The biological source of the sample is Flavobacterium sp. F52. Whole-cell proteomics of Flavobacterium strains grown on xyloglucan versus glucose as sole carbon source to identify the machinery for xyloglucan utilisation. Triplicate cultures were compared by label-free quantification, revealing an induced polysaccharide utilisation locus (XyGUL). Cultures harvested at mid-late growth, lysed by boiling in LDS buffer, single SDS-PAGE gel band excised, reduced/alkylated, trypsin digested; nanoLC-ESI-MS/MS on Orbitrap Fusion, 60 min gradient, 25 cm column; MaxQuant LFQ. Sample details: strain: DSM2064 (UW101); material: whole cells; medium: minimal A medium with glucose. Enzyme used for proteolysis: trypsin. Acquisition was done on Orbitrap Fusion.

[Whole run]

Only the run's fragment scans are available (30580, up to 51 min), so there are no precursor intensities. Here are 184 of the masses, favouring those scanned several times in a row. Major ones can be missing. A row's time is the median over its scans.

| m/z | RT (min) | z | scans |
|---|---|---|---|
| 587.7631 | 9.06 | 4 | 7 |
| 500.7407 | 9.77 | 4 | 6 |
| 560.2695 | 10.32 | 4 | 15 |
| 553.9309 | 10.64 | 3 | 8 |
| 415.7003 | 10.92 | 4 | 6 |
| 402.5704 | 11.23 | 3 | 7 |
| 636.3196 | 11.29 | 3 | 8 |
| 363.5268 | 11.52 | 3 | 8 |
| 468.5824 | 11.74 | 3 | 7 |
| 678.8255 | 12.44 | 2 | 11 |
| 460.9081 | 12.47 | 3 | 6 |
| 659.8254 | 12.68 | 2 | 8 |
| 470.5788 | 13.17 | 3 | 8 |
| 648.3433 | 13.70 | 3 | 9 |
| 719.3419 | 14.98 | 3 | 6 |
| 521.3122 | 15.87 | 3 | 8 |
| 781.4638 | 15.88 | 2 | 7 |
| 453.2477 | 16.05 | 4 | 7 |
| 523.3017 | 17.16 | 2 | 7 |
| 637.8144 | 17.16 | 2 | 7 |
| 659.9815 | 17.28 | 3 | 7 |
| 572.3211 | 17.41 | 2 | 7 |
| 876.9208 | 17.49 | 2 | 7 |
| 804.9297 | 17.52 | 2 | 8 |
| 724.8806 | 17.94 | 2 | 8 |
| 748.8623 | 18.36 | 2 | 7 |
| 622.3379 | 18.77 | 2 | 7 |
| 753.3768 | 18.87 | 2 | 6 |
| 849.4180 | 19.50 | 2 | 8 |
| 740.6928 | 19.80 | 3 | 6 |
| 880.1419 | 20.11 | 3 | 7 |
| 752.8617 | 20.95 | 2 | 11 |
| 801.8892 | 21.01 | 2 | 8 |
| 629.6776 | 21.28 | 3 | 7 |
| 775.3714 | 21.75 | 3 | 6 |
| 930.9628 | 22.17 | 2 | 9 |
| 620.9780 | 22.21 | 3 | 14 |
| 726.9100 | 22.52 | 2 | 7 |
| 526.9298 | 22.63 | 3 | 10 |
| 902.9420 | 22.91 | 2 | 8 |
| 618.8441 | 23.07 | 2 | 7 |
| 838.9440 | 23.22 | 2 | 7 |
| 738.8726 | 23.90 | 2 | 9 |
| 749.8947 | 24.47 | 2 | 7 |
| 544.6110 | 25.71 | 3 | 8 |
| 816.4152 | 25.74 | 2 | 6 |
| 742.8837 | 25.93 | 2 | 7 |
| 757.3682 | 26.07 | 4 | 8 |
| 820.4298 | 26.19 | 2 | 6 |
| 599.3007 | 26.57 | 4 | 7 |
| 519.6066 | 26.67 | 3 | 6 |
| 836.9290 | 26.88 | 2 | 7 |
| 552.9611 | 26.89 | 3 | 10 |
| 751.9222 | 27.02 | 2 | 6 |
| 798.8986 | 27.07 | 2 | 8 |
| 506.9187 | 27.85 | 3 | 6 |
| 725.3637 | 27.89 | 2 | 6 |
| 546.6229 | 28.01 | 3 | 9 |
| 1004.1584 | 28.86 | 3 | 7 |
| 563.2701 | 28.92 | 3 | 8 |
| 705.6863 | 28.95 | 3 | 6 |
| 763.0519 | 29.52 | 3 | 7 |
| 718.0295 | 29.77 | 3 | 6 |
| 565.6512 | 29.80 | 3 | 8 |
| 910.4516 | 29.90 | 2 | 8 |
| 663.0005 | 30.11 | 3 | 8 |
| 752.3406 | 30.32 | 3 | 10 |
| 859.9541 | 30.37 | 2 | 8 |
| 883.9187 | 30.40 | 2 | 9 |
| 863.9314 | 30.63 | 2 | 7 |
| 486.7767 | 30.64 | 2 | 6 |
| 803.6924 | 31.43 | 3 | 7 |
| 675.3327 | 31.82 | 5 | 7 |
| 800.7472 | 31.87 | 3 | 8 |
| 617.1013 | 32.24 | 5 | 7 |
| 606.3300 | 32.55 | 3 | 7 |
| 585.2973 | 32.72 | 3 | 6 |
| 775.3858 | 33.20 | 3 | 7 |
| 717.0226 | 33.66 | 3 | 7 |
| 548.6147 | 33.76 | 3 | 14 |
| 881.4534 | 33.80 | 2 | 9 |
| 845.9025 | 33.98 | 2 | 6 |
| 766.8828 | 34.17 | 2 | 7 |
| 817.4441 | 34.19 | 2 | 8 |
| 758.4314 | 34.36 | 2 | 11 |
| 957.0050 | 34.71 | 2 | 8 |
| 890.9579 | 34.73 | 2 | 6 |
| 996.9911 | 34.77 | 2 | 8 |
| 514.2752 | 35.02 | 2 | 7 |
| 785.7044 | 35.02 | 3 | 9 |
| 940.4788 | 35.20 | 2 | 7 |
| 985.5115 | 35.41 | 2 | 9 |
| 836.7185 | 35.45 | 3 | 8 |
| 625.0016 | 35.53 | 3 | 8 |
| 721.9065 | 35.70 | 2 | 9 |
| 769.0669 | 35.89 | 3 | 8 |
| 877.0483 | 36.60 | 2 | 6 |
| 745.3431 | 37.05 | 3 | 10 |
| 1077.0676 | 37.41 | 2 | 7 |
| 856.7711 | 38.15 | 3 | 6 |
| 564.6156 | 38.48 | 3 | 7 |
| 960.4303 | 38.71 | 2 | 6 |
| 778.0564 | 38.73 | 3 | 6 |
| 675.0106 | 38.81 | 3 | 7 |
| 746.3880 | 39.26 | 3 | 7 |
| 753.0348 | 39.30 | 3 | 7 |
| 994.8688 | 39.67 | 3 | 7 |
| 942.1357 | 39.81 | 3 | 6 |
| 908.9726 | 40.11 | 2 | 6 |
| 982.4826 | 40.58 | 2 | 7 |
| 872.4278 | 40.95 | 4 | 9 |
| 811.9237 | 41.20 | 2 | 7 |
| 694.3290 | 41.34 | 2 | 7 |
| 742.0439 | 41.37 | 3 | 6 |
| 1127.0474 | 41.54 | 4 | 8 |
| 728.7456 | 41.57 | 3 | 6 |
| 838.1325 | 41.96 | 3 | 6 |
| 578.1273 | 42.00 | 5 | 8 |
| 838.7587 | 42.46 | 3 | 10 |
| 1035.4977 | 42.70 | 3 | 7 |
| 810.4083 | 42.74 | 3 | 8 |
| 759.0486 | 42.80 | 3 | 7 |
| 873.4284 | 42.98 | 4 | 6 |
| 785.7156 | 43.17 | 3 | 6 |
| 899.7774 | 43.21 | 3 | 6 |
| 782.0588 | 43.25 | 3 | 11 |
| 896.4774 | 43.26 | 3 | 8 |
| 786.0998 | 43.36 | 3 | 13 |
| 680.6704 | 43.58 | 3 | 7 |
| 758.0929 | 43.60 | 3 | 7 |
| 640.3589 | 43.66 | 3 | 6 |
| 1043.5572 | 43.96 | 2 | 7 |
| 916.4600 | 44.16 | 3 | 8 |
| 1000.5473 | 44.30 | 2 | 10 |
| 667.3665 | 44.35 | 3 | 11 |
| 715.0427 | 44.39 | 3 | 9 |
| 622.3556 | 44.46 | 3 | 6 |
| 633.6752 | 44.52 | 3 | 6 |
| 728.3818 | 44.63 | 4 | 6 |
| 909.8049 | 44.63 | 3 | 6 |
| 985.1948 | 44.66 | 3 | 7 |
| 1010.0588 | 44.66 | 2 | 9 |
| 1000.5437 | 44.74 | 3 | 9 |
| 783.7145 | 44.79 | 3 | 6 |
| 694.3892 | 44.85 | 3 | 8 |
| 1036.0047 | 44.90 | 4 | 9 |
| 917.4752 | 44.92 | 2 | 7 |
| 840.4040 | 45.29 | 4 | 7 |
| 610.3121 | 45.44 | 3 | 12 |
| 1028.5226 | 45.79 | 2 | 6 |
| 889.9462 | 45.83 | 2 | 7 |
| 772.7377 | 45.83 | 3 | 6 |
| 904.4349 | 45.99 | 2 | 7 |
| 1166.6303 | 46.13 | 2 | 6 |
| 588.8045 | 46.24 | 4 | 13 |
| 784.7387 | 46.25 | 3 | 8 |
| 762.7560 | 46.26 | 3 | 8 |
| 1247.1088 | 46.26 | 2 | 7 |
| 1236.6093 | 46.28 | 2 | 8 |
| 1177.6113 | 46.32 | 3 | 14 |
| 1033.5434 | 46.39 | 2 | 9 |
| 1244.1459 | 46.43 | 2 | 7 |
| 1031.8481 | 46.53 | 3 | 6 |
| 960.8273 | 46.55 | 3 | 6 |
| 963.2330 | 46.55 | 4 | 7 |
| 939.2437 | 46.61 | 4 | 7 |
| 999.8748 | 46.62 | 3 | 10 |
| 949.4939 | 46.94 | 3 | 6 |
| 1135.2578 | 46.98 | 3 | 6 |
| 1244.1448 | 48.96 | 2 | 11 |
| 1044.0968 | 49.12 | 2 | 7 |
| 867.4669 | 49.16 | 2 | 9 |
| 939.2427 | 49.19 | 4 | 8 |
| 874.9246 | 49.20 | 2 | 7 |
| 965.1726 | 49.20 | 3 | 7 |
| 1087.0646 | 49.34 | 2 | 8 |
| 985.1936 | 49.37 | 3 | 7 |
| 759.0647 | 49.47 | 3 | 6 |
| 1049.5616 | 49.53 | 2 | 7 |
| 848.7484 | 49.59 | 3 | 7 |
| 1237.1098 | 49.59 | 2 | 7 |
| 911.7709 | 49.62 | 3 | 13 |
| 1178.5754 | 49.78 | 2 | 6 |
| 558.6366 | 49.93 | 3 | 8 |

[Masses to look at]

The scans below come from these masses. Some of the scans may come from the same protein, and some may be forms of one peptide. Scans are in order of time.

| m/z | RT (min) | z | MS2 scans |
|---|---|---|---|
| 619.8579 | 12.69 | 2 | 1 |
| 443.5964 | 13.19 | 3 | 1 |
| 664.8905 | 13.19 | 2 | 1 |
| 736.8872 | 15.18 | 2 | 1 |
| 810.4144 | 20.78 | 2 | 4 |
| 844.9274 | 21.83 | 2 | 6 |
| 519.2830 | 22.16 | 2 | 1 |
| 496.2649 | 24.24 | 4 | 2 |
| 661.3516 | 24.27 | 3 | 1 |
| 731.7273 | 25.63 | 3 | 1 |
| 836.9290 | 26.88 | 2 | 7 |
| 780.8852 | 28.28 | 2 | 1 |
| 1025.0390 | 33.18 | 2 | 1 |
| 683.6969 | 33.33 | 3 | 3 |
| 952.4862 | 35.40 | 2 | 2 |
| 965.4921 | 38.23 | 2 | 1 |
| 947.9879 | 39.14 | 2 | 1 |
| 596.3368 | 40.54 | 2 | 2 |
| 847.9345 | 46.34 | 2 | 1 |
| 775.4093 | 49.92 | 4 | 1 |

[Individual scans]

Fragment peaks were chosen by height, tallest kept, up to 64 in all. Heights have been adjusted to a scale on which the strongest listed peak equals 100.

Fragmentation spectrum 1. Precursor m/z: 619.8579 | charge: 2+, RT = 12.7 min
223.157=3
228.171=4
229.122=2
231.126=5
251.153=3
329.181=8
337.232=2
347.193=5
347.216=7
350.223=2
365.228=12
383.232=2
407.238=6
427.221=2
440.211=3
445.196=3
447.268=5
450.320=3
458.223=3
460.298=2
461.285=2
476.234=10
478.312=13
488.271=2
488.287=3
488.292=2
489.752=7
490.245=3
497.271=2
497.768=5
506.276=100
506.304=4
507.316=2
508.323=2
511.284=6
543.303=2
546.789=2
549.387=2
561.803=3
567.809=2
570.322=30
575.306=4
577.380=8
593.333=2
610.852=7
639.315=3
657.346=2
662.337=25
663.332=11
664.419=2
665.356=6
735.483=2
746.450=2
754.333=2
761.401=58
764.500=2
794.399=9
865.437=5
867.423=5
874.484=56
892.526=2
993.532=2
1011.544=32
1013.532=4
Ion assignments: 506.276: y9 2+; 761.401: y7; 874.484: y8; 1011.544: y9; 570.322: y10 2+; 662.337: y6; 478.312: b4; 365.228: b3; 476.234: y4; 329.181: y3-H2O; 577.380: b5; 347.216: b3-H2O; 610.852: prec-H2O 2+; 511.284: b9 2+; 347.193: y3; 497.768: y9-NH3 2+; 575.306: y5; 228.171: b2; 450.320: a4; 458.223: y4-H2O; 561.803: y10-NH3 2+; 460.298: b4-H2O; 497.271: y9-H2O 2+; 461.285: b4-NH3; 664.419: b6; 337.232: a3; 549.387: a5; 892.526: b8; 746.450: b7-NH3; 993.532: y9-H2O
Top hit: VKHLVSVEEAK (confident, 99%)

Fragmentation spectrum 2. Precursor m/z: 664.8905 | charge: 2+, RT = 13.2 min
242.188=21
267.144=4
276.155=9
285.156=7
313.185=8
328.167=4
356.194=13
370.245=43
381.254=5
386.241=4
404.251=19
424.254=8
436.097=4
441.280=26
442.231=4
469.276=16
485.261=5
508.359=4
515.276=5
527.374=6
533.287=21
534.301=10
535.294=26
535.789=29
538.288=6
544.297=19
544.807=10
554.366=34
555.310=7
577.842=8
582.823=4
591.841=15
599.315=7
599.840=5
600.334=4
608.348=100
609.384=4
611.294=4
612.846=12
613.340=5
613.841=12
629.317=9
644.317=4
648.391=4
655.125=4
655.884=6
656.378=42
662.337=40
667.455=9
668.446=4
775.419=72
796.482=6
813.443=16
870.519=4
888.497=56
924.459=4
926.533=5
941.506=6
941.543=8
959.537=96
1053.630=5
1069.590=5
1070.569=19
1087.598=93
Ion assignments: 608.348: y10 2+; 959.537: y8; 1087.598: y9; 775.419: y6; 888.497: y7; 370.245: b3; 656.378: prec-NH3 2+; 662.337: y5; 554.366: b5; 535.789: y9-NH3 2+; 535.294: y9-H2O 2+; 441.280: b4; 242.188: b2; 533.287: y4; 544.297: y9 2+; 404.251: y3; 1070.569: y9-NH3; 591.841: b10 2+; 667.455: b6; 276.155: y2; 313.185: internal-QAI; 941.543: y8-H2O; 424.254: b4-NH3; 796.482: b7; 655.884: prec-H2O 2+; 515.276: y4-H2O; 485.261: internal-ILEE; 1069.590: y9-H2O; 599.840: y10-NH3 2+; 1053.630: b9; 386.241: y3-H2O; 644.317: y5-H2O
Top hit: LKQAILEEKEK (confident, 99%)

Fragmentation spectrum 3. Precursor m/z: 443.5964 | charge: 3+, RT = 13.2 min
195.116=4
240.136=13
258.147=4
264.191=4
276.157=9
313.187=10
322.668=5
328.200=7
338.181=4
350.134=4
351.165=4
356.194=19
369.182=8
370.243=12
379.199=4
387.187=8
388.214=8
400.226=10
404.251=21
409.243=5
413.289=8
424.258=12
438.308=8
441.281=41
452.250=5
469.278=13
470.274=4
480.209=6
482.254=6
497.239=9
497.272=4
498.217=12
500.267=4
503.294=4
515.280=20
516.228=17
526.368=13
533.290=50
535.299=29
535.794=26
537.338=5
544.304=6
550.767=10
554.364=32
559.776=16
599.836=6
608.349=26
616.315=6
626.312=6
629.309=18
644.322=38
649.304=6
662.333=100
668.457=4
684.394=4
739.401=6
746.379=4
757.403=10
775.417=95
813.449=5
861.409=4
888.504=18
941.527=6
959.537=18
The same neutral mass as scan 2, in a different charge state and at about the same time. Shared peaks include scan 2's y3, y4, y5, y6, y7, y8, y9 2+ and y10 2+.
Ion assignments: 662.333: y5; 775.417: y6; 533.290: y4; 441.281: b4; 644.322: y5-H2O; 554.364: b5; 535.299: y9-H2O 2+; 608.349: y10 2+; 535.794: y9-NH3 2+; 404.251: y3; 515.280: y4-H2O; 959.537: y8; 888.504: y7; 516.228: internal-EEKE; 526.368: a5; 370.243: b3; 424.258: b4-NH3; 757.403: y6-H2O; 313.187: internal-QAI; 276.157: y2; 388.214: y6 2+; 387.187: internal-EEK; 413.289: a4; 328.200: internal-KQA; 599.836: y10-NH3 2+; 544.304: y9 2+; 941.527: y8-H2O; 322.668: y5-H2O 2+; 537.338: b5-NH3; 500.267: internal-LEEK; 258.147: y2-H2O
Top hit: LKQAILEEKEK (confident, 99%)

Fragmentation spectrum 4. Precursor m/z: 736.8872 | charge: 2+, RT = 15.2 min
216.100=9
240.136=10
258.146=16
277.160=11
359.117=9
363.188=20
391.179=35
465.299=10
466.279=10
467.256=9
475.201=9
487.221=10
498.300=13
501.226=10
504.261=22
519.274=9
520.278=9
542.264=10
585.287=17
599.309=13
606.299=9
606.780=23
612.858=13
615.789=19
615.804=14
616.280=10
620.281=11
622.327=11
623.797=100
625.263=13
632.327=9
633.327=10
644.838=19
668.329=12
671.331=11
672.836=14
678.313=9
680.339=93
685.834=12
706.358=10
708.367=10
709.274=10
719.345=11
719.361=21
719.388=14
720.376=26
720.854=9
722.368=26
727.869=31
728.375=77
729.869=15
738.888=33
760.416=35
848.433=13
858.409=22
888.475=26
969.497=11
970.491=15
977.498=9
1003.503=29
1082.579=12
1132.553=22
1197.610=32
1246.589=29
Ion assignments: 623.797: y10 2+; 680.339: y11 2+; 728.375: prec-NH3 2+; 760.416: y6; 391.179: y3; 1197.610: b10; 727.869: prec-H2O 2+; 1003.503: y8; 1246.589: y10; 888.475: y7; 1132.553: y9; 504.261: y4; 585.287: b5; 258.146: y2-H2O; 599.309: b10 2+; 1082.579: b9; 671.331: y11-H2O 2+; 969.497: b8; 501.226: internal-EDQK; 359.117: internal-NED; 632.327: y5
Top hit: LLNEDQKQLDEK (probable, 90%)
Likely also present: KLQQQIESGVSEK, 2+, precursor 737.40. Ions: 363.188: y3; 498.300: b4; 519.274: y5; 848.433: y8

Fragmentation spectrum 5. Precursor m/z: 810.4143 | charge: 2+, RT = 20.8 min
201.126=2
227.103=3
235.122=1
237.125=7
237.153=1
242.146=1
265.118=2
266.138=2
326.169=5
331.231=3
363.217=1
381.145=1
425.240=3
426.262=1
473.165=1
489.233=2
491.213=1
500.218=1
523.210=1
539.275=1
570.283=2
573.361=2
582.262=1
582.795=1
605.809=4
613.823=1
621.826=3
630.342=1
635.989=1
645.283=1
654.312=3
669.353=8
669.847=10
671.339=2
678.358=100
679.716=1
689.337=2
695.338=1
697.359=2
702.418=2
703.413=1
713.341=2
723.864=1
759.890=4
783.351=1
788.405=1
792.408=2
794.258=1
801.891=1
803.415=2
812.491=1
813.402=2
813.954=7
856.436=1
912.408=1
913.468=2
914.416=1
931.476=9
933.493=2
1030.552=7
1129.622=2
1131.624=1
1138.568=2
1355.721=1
Ion assignments: 678.358: y12 2+; 669.847: y12-NH3 2+; 931.476: y8; 669.353: y12-H2O 2+; 237.125: a2; 1030.552: y9; 326.169: internal-PEV; 759.890: y13 2+; 227.103: internal-PE; 425.240: internal-PEVV; 331.231: y3; 1129.622: y10; 671.339: b6-H2O; 265.118: b2; 689.337: b6; 489.233: internal-YPEV; 201.126: y2-NH3; 573.361: y5; 913.468: y8-H2O; 702.418: y6; 1355.721: y12; 491.213: b4; 473.165: internal-NDEN; 801.891: prec-NH3 2+
Top hit: TYPEVVNDENKLAK (confident, 99%)

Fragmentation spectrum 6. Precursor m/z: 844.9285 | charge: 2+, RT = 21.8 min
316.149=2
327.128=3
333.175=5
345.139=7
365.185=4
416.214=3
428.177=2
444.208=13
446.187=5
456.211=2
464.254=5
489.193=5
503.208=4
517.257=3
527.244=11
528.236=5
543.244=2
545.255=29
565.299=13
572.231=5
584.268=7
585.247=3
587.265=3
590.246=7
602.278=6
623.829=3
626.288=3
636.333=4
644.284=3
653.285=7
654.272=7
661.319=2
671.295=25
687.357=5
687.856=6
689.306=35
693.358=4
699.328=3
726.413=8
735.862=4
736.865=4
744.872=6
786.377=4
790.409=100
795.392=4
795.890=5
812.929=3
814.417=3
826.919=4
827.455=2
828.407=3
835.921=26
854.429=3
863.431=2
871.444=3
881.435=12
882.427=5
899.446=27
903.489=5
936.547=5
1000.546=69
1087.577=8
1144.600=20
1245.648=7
Ion assignments: 790.409: y8; 1000.546: y10; 689.306: b7; 545.255: b5; 899.446: b9; 835.921: prec-H2O 2+; 671.295: b7-H2O; 1144.600: y12; 444.208: b4; 565.299: y5; 881.435: b9-H2O; 527.244: b5-H2O; 1087.577: y11; 726.413: y8-CH4SO; 345.139: internal-TDQ; 1245.648: y13; 584.268: b6-H2O; 687.856: y14 2+ M+1; 602.278: b6; 744.872: y15 2+; 528.236: b5-NH3; 687.357: y14 2+; 882.427: b9-NH3; 936.547: y10-CH4SO; 464.254: y4; 446.187: internal-TDQT; 795.890: y16 2+ M+1; 903.489: y9; 365.185: y3; 693.358: y7; 636.333: y6; 735.862: y15-H2O 2+; 795.392: y16 2+; 416.214: a4; 327.128: internal-TDQ-H2O; 871.444: a9; 812.929: prec-CH4SO 2+; 585.247: b6-NH3; 517.257: a5; 316.149: b3
Top hit: VTDQTGSPLPGATVM(ox)AK (confident, 99%)

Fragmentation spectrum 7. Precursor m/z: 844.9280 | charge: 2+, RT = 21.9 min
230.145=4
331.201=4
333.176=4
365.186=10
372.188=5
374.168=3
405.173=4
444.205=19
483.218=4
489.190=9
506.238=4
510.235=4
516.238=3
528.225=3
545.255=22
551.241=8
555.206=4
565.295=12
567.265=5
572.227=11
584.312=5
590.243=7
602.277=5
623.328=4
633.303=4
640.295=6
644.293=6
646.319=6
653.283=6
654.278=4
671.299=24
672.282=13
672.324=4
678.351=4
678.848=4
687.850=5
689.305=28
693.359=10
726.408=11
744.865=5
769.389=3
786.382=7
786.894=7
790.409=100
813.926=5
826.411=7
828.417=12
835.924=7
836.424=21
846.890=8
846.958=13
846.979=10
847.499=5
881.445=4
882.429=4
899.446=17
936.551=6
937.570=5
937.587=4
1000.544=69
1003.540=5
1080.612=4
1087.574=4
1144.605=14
Same precursor as scan 6 and at about the same time. The peaks in common include scan 6's y3, y5, y7, y8, y10, y11, y12 and y15 2+.
Ion assignments: 790.409: y8; 1000.544: y10; 689.305: b7; 671.299: b7-H2O; 545.255: b5; 836.424: prec-NH3 2+; 444.205: b4; 899.446: b9; 1144.605: y12; 672.282: b7-NH3; 565.295: y5; 726.408: y8-CH4SO; 693.359: y7; 365.186: y3; 835.924: prec-H2O 2+; 786.382: y16-H2O 2+; 936.551: y10-CH4SO; 744.865: y15 2+; 602.277: b6; 623.328: y13 2+; 678.848: y14-NH3 2+; 882.429: b9-NH3; 678.351: y14-H2O 2+; 1087.574: y11; 881.445: b9-H2O; 374.168: internal-QTGS; 528.225: b5-NH3
Top hit: VTDQTGSPLPGATVM(ox)AK (confident, 99%)

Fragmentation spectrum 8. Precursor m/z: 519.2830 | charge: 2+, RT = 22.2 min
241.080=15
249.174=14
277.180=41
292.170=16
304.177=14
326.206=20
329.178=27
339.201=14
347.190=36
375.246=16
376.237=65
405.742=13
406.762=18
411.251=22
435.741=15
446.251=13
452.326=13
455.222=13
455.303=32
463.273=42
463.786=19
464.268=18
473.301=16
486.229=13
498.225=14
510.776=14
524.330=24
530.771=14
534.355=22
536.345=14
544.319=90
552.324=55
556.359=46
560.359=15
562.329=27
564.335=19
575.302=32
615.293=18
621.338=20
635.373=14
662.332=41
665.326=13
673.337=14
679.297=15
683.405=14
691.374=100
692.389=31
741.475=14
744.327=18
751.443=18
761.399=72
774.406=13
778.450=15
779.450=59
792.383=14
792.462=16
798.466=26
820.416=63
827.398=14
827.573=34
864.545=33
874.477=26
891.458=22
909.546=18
Relative to scan 1, this peptide measures about 201.15 Da lighter. Shared peaks include that scan's y3, y5, y6, y7 and y8. Shifted by that mass: that scan's b5 to 376.237 (b3 here), b6 to 463.273 (b4 here), b8 to 691.374 (b6 here).
Ion assignments: 691.374: b6; 544.319: b5-H2O; 761.399: y7; 376.237: b3; 820.416: b7; 463.273: b4; 662.332: y6; 347.190: y3; 575.302: y5; 329.178: y3-H2O; 562.329: b5; 874.477: y8; 891.458: b8; 249.174: a2; 510.776: prec-NH3 2+
Top hit: (+26)-HLVSVEEAK (probable, 90%)

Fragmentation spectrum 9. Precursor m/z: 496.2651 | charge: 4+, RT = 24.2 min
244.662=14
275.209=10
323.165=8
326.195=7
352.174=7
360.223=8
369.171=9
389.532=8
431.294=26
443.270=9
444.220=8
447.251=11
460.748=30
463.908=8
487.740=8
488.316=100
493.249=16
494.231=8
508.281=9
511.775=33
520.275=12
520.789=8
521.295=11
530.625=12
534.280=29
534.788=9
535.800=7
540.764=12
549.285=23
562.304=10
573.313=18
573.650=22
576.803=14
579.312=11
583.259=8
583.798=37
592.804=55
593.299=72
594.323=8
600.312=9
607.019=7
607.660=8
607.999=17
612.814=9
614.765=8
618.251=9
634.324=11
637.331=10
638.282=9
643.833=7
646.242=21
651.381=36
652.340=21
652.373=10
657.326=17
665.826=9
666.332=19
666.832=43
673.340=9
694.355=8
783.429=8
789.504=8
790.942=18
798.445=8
Ion assignments: 488.316: y5; 592.804: b10 2+; 583.798: b10-H2O 2+; 651.381: y6; 431.294: y4; 549.285: b9 2+; 573.650: y15 3+ M+1; 666.332: b11 2+; 573.313: y15 3+; 790.942: y14 2+; 657.326: b11-H2O 2+; 244.662: y5 2+; 275.209: y2; 618.251: b5; 444.220: b7 2+; 798.445: y7; 326.195: y6 2+
Top hit: YTHDTIRPLSFYGGVKK (confident, 99%)

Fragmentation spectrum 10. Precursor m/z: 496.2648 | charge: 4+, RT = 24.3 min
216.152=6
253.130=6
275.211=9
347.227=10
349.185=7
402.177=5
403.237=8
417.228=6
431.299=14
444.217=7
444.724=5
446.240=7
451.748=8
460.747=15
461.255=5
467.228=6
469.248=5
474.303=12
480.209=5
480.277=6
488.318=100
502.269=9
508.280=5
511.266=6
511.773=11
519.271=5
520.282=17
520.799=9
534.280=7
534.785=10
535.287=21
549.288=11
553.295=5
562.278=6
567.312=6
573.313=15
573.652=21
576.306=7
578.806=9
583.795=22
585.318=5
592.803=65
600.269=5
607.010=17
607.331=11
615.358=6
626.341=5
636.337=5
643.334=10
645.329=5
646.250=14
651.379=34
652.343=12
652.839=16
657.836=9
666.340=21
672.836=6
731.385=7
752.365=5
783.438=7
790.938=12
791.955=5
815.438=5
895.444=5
The same precursor as scan 9 and at about the same time. Shared peaks include that scan's b10 2+, b11 2+, y2, y4, y5, y6, y14 2+ and y15 3+.
Ion assignments: 488.318: y5; 592.803: b10 2+; 651.379: y6; 583.795: b10-H2O 2+; 573.652: y15 3+ M+1; 666.340: b11 2+; 607.010: y16 3+; 573.313: y15 3+; 431.299: y4; 790.938: y14 2+; 549.288: b9 2+; 657.836: b11-NH3 2+; 275.211: y2; 444.217: b7 2+; 216.152: y4 2+; 402.177: b3
Top hit: YTHDTIRPLSFYGGVKK (confident, 99%)

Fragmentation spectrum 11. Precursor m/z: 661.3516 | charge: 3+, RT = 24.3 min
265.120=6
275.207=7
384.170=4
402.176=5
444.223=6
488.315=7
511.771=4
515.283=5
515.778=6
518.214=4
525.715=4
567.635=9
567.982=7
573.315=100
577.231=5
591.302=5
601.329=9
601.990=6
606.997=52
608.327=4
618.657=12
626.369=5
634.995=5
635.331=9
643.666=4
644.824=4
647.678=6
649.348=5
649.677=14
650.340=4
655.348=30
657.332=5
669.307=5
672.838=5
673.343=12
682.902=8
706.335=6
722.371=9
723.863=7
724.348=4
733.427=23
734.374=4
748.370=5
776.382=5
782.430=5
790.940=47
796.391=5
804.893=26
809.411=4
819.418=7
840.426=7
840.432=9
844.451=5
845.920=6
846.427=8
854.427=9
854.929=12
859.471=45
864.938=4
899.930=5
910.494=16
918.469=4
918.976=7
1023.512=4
The same neutral mass as scan 9, in a different charge state and at about the same time. Recurring here: scan 9's b7 2+, y2, y5, y14 2+ and y15 3+.
Ion assignments: 573.315: y15 3+; 606.997: y16 3+; 790.940: y14 2+; 859.471: y15 2+; 655.348: prec-H2O 3+; 804.893: b14 2+; 733.427: y13 2+; 854.929: b15 2+ M+1; 854.427: b15 2+; 682.902: y12 2+; 846.427: b15-NH3 2+ M+1; 918.976: b16 2+ M+1; 488.315: y5; 275.207: y2; 444.223: b7 2+; 265.120: b2; 845.920: b15-NH3 2+; 776.382: b13 2+; 402.176: b3; 626.369: y11 2+; 782.430: y14-NH3 2+; 657.332: b11-H2O 2+; 918.469: b16 2+; 384.170: b3-H2O
Top hit: YTHDTIRPLSFYGGVKK (confident, 99%)

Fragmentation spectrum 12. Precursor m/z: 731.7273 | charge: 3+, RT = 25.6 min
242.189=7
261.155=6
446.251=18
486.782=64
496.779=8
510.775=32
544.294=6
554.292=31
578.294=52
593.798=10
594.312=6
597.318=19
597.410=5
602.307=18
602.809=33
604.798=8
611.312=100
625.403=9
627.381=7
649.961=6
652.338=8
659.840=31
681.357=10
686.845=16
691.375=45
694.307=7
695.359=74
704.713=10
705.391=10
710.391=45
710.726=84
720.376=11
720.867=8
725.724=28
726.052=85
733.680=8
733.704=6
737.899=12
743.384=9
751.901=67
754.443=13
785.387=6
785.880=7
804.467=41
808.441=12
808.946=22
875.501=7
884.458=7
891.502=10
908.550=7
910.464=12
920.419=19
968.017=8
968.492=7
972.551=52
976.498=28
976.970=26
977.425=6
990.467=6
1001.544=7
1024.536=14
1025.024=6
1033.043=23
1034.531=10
Ion assignments: 611.312: b11 2+; 726.052: prec-NH3 3+; 710.726: prec-CH4SO 3+ M+1; 695.359: b13 2+; 751.901: b14 2+; 486.782: y9 2+; 578.294: y5; 972.551: y9; 691.375: y6; 710.391: prec-CH4SO 3+; 804.467: y7; 510.775: b9 2+; 554.292: b10 2+; 659.840: b12 2+; 725.724: prec-H2O 3+; 976.498: y18 2+; 1033.043: y19 2+; 808.946: b15 2+ M+1; 446.251: b8 2+; 602.307: b11-H2O 2+; 686.845: b13-NH3 2+; 1024.536: y19-NH3 2+; 754.443: b7; 910.464: b17 2+; 808.441: b15 2+; 720.376: y13 2+; 891.502: b8; 743.384: b14-NH3 2+; 625.403: b6; 627.381: y6-CH4SO; 875.501: y8; 242.189: b2; 908.550: y9-CH4SO; 261.155: y2; 597.410: a6
Top hit: KIGQVVEHESNPAILGM(ox)INK (possible, 50%); alternatively KLGQVVEHESNPAILGM(ox)INK (possible, 50%)

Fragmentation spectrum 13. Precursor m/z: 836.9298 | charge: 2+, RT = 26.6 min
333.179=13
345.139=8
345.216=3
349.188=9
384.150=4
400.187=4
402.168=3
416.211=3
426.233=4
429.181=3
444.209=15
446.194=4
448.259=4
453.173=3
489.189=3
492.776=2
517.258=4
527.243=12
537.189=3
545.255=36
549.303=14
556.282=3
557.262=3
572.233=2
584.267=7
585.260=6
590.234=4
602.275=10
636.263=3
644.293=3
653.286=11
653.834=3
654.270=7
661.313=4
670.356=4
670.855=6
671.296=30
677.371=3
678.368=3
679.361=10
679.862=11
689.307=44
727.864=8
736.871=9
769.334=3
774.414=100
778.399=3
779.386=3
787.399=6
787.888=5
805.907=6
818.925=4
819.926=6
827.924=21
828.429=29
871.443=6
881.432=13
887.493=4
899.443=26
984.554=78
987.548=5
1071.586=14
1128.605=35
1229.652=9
Against scan 7, the neutral mass is about 16.00 Da lighter. The peaks in common include scan 7's b4, b5, b6, b7 and b9. Moved by the same mass: that scan's y3 to 349.188, y5 to 549.303, y7 to 677.371, y8 to 774.414, y10 to 984.554.
Ion assignments: 774.414: y8; 984.554: y10; 689.307: b7; 545.255: b5; 1128.605: y12; 671.296: b7-H2O; 828.429: prec-NH3 2+; 899.443: b9; 827.924: prec-H2O 2+; 444.209: b4; 1071.586: y11; 549.303: y5; 881.432: b9-H2O; 527.243: b5-H2O; 679.862: y14 2+ M+1; 679.361: y14 2+; 602.275: b6; 1229.652: y13; 349.188: y3; 736.871: y15 2+; 345.139: internal-TDQ; 727.864: y15-H2O 2+; 584.267: b6-H2O; 585.260: b6-NH3; 787.399: y16 2+; 670.855: y14-NH3 2+; 517.258: a5; 661.313: a7; 426.233: internal-PGATV; 448.259: y4; 887.493: y9; 670.356: y14-H2O 2+; 778.399: y16-H2O 2+; 677.371: y7; 769.334: b8-NH3; 416.211: a4; 492.776: y10 2+
Top hit: VTDQTGSPLPGATVMAK (confident, 99%)

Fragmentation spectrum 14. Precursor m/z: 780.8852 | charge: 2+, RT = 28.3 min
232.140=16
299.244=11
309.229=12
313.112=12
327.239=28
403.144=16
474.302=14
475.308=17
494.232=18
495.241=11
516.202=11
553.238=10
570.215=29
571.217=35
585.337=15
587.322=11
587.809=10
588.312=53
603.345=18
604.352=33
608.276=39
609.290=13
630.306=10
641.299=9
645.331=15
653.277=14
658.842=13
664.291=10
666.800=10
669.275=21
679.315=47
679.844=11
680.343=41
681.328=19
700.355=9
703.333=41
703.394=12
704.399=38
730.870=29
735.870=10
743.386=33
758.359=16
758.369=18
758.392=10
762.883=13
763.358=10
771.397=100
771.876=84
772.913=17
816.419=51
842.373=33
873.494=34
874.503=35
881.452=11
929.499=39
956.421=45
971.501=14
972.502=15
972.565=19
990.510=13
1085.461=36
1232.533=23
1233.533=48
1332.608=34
Ion assignments: none
Top hit: unidentified
Some peaks fit a peptide that may have been co-isolated: KVVFENYANFDGR, 2+, precursor 779.88. Ions: 232.140: y2; 327.239: b3; 494.232: y4; 608.276: y5; 679.315: y6; 842.373: y7; 956.421: y8; 1085.461: y9; 1232.533: y10

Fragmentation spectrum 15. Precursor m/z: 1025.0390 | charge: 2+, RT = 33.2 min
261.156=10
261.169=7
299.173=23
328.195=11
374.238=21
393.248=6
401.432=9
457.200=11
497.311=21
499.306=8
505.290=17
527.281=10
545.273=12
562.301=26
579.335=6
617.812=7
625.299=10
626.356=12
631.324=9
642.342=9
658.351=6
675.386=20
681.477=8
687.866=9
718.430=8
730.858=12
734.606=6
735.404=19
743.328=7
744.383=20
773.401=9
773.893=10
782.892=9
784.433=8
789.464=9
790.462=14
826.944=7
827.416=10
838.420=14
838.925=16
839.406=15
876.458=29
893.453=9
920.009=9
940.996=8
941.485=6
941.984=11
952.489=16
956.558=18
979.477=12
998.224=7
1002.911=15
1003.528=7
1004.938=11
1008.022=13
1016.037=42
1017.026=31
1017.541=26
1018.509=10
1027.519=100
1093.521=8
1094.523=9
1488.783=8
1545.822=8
Ion assignments: 1016.037: prec-H2O 2+; 562.301: y5; 299.173: b3; 497.311: b5; 374.238: y3; 675.386: y6; 744.383: b14 2+; 735.404: b14-H2O 2+; 956.558: y9; 505.290: y4; 838.925: b16 2+ M+1; 838.420: b16 2+; 979.477: b9; 626.356: b6; 545.273: y5-NH3; 261.156: y2; 687.866: b13 2+; 1094.523: b10 M+1; 631.324: b12 2+; 1093.521: b10; 658.351: y6-NH3
Top hit: IGQVVEHESNPAILGMINK (possible, 50%); alternatively LGQVVEHESNPAILGMINK (possible, 50%)

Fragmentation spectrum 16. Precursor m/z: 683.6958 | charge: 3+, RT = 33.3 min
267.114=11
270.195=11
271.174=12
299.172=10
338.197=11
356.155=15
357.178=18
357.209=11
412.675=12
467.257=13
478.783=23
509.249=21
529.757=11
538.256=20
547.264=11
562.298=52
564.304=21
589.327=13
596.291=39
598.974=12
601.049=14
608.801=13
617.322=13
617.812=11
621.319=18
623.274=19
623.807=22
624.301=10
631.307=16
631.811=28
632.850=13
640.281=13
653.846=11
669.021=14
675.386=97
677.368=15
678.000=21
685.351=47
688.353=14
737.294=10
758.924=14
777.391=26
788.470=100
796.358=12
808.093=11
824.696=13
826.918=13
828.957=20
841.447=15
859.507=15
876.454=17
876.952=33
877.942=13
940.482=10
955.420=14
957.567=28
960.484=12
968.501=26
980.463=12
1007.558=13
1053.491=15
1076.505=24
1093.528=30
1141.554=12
Ion assignments: 788.470: y7; 675.386: y6; 562.298: y5; 1093.528: b10; 968.501: y18 2+; 1076.505: b10-NH3; 478.783: y9 2+; 631.307: b12 2+; 859.507: y8; 271.174: a3; 338.197: y6 2+; 547.264: b10 2+; 357.209: y3-NH3; 299.172: b3
Top hit: IGQVVEHESNPAILGMINK (possible, 45%); alternatively LGQVVEHESNPAILGMINK (possible, 45%)

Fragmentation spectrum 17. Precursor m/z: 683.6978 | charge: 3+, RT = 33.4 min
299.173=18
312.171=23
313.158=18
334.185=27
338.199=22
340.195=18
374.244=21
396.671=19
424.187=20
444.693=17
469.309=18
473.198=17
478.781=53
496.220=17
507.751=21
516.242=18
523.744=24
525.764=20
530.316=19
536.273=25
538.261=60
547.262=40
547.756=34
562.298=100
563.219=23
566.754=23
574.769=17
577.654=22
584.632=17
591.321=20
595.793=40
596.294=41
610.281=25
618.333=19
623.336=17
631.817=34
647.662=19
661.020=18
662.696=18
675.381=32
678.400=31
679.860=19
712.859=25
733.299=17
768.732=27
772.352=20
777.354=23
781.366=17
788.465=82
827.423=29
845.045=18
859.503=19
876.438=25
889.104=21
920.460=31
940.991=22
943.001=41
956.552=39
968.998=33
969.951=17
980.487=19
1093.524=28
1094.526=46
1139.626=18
Ion assignments: 562.298: y5; 788.465: y7; 538.261: b10-H2O 2+; 478.781: y9 2+; 596.294: b11 2+ M+1; 547.262: b10 2+; 595.793: b11 2+; 956.552: y9; 675.381: y6; 1093.524: b10; 338.199: y6 2+; 374.244: y3; 859.503: y8; 299.173: b3; 1139.626: y11-H2O
Top hit: IGQVVEHESNPAILGMINK (possible, 45%); alternatively LGQVVEHESNPAILGMINK (possible, 45%)

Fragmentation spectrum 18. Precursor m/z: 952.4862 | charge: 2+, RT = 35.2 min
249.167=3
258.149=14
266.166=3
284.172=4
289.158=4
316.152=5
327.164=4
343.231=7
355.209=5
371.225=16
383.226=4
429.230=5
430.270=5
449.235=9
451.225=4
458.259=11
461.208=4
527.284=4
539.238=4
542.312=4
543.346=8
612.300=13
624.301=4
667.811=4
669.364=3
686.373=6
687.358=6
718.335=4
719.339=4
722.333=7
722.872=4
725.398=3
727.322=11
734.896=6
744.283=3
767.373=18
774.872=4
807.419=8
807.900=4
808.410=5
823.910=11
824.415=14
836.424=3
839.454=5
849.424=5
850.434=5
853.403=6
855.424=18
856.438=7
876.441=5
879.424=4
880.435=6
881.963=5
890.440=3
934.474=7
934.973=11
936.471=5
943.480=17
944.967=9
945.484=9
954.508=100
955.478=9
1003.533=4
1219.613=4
Ion assignments: 855.424: y7; 767.373: y13 2+; 943.480: prec-H2O 2+; 371.225: b4; 824.415: y14 2+ M+1; 258.149: b3; 612.300: y5; 458.259: b5; 823.910: y14 2+; 727.322: y6; 449.235: y4; 343.231: a4; 686.373: b7; 850.434: b8 M+1; 936.471: b9; 316.152: internal-SLD; 429.230: internal-ISLD; 849.424: b8; 879.424: b16 2+
Top hit: SGLISLDYSIKDYSNTK (confident, 99%)

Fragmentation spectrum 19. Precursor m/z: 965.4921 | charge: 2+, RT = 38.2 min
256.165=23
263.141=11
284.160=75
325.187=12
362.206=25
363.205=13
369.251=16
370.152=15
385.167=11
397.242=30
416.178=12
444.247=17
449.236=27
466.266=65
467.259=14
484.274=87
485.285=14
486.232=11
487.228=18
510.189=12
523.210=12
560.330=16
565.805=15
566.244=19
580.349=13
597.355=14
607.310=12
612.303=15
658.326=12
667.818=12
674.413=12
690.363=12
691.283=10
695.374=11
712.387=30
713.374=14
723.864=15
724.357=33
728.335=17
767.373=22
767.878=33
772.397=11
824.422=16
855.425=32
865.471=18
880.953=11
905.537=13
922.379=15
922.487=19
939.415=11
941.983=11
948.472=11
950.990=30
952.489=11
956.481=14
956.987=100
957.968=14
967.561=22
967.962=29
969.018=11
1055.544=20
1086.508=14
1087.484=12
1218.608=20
Relative to scan 18, the neutral mass is about 26.01 Da heavier. The peaks in common include scan 18's y4, y5, y7 and y13 2+. Shifted by that mass: that scan's b3 to 284.160, b4 to 397.242, b5 to 484.274, b7 to 712.387.
Ion assignments: 956.987: prec-NH3 2+; 484.274: b5; 284.160: b3; 466.266: b5-H2O; 767.878: y13 2+ M+1; 855.425: y7; 712.387: b7; 397.242: b4; 449.236: y4; 362.206: y3; 256.165: a3; 767.373: y13 2+; 1055.544: y9; 1218.608: y10; 444.247: internal-SIKD; 369.251: a4; 612.303: y5; 723.864: y12 2+; 597.355: b6; 956.481: prec-H2O 2+
Top hit: (+26)-SGLISLDYSIKDYSNTK (probable, 90%)

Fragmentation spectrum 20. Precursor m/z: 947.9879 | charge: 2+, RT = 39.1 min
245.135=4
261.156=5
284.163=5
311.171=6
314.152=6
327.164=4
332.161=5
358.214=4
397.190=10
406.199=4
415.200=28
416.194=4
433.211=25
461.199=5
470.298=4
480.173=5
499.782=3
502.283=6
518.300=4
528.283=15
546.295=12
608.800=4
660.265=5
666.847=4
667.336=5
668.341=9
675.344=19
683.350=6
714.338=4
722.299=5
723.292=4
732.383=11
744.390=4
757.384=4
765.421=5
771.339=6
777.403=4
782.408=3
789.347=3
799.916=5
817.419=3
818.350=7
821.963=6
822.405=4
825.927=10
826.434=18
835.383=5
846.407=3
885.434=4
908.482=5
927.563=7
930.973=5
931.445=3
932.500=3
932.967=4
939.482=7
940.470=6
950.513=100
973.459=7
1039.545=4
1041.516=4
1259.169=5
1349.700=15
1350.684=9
Ion assignments: 415.200: b4-H2O; 433.211: b4; 675.344: y11 2+; 826.434: y14 2+ M+1; 1349.700: y11; 528.283: b5-H2O; 546.295: b5; 825.927: y14 2+; 939.482: prec-NH3 2+; 683.350: internal-PNVMQL; 311.171: internal-PNV; 314.152: b3-H2O; 332.161: b3; 908.482: y7; 261.156: y2; 667.336: y5; 1039.545: y8; 518.300: a5; 666.847: y11-NH3 2+; 245.135: b2; 757.384: b7; 817.419: y14-NH3 2+; 782.408: y13 2+
Top hit: MISTLPNVMQLYDKNK (confident, 99%)

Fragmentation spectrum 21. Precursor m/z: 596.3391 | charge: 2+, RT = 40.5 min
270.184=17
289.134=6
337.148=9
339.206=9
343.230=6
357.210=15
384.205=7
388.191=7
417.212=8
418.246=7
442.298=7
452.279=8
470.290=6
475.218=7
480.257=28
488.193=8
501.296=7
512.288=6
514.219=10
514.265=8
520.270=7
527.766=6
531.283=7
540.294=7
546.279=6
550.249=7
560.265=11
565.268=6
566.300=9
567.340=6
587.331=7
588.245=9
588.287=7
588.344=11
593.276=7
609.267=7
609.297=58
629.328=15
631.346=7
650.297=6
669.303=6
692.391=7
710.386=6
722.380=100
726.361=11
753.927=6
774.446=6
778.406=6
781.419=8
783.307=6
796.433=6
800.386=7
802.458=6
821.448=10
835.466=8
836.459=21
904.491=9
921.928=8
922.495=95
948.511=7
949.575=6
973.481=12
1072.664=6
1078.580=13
Ion assignments: 722.380: y6; 922.495: y8; 609.297: y5; 480.257: y4; 270.184: b3; 357.210: b4; 1078.580: y10; 339.206: b4-H2O; 904.491: y8-H2O; 835.466: y7; 452.279: b5-H2O; 587.331: prec-H2O 2+; 442.298: a5; 531.283: y10-NH3 2+; 470.290: b5
Top hit: LGVSILEFGTR (confident, 99%)

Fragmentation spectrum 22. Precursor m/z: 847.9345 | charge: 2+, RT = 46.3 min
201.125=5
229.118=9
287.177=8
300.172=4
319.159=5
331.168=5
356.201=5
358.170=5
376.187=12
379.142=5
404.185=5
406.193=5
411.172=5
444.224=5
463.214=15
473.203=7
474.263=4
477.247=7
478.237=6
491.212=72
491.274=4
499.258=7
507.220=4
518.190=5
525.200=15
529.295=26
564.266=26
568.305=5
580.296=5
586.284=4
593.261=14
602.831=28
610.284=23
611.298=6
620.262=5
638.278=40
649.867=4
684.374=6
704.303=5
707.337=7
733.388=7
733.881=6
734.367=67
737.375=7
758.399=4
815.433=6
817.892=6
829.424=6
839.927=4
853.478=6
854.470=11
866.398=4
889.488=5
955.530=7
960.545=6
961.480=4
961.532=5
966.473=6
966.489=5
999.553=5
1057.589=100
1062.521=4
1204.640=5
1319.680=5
Ion assignments: 1057.589: y11; 491.212: b4; 734.367: y8; 638.278: b5; 602.831: y12 2+; 529.295: y11 2+; 564.266: y6; 610.284: a5; 463.214: y5; 376.187: b3; 229.118: b2; 473.203: b4-H2O; 733.881: y14 2+; 960.545: y10; 201.125: a2; 406.193: y4; 358.170: b3-H2O; 319.159: y3; 1319.680: y13; 507.220: internal-FDFP
Top hit: DLFDFPIIGLTGSN(deam)GK (probable, 90%)

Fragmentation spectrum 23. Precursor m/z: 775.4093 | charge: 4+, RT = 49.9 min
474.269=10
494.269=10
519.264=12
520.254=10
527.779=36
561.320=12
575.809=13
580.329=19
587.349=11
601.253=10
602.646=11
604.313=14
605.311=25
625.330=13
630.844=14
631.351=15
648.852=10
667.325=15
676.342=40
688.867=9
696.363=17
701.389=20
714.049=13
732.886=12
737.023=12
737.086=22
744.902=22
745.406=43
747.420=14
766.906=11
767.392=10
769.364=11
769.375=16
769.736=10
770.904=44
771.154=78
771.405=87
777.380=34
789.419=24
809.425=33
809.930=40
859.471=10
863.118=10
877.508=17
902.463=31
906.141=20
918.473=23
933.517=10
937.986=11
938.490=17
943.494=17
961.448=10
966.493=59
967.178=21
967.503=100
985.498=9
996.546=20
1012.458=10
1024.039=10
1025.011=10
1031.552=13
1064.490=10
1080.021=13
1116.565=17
Ion assignments: 771.405: y7-H2O; 771.154: prec-NH3 4+; 966.493: y17 2+; 770.904: prec-H2O 4+; 676.342: y6; 809.930: y14 2+ M+1; 527.779: b10 2+; 809.425: y14 2+; 902.463: y15 2+; 605.311: y5; 789.419: y7; 918.473: y8; 744.902: y13 2+; 967.178: y26 3+; 580.329: y10 2+; 938.490: y16 2+ M+1; 943.494: y25 3+; 631.351: y11 2+ M+1; 604.313: b12-NH3 2+; 630.844: y11 2+; 1031.552: y9; 575.809: b11-NH3 2+; 519.264: b10-NH3 2+; 732.886: b14-NH3 2+; 937.986: y16 2+; 494.269: b5-H2O; 474.269: y4; 863.118: y23 3+
Top hit: QAALQDKIDALGAWEIDTKLEIAMDALR (confident, 99%)

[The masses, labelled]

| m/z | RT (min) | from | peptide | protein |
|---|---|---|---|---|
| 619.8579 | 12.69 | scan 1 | VKHLVSVEEAK | rpmD |
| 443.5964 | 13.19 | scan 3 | LKQAILEEKEK | - |
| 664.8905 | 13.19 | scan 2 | LKQAILEEKEK | - |
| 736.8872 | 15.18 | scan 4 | LLNEDQKQLDEK | Energy-dependent translational throttle protein EttA (A0AAC9D7M5) |
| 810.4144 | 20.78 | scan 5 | TYPEVVNDENKLAK | beta-N-acetylhexosaminidase (A0ABY0LU99) |
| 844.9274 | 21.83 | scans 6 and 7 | VTDQTGSPLPGATVM(ox)AK | - |
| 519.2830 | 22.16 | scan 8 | (+26)-HLVSVEEAK | rpmD |
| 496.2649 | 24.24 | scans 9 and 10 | YTHDTIRPLSFYGGVKK | - |
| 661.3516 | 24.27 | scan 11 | YTHDTIRPLSFYGGVKK | - |
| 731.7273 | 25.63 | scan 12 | KIGQVVEHESNPAILGM(ox)INK (I or L uncertain) | rpmD |
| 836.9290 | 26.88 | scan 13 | VTDQTGSPLPGATVMAK | - |
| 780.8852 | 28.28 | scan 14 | unassigned | - |
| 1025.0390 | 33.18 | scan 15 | IGQVVEHESNPAILGMINK (I or L uncertain) | rpmD |
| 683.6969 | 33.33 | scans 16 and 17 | IGQVVEHESNPAILGMINK (I or L uncertain) | rpmD |
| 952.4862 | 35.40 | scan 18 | SGLISLDYSIKDYSNTK | - |
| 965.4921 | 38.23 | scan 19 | (+26)-SGLISLDYSIKDYSNTK | - |
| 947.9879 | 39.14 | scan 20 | MISTLPNVMQLYDKNK | beta-N-acetylhexosaminidase (A0ABY0LU99) |
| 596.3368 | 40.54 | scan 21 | LGVSILEFGTR | pncB2 |
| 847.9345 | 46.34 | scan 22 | DLFDFPIIGLTGSN(deam)GK | - |
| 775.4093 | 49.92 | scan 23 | QAALQDKIDALGAWEIDTKLEIAMDALR | Energy-dependent translational throttle protein EttA (A0AAC9D7M5) |

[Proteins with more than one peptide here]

- Scans 1, 8, 12, 15, 16 and 17: 4 peptides of Large ribosomal subunit protein uL30 (rpmD, A0AAC9D0A8, Flavobacterium anhuiense). These scans cover residues 30-60 of its 60 residues.
- Scans 4 and 23: 2 peptides of Energy-dependent translational throttle protein EttA (yjjK_2, A0AAC9D7M5, Flavobacterium anhuiense). These scans cover residues 134-161 and 306-317 of its 563 residues.
- Scans 5 and 20: 2 peptides of beta-N-acetylhexosaminidase (SAMN02927916_2827, A0ABY0LU99, Flavobacterium anhuiense). These scans cover residues 673-688 and 968-981 of its 998 residues.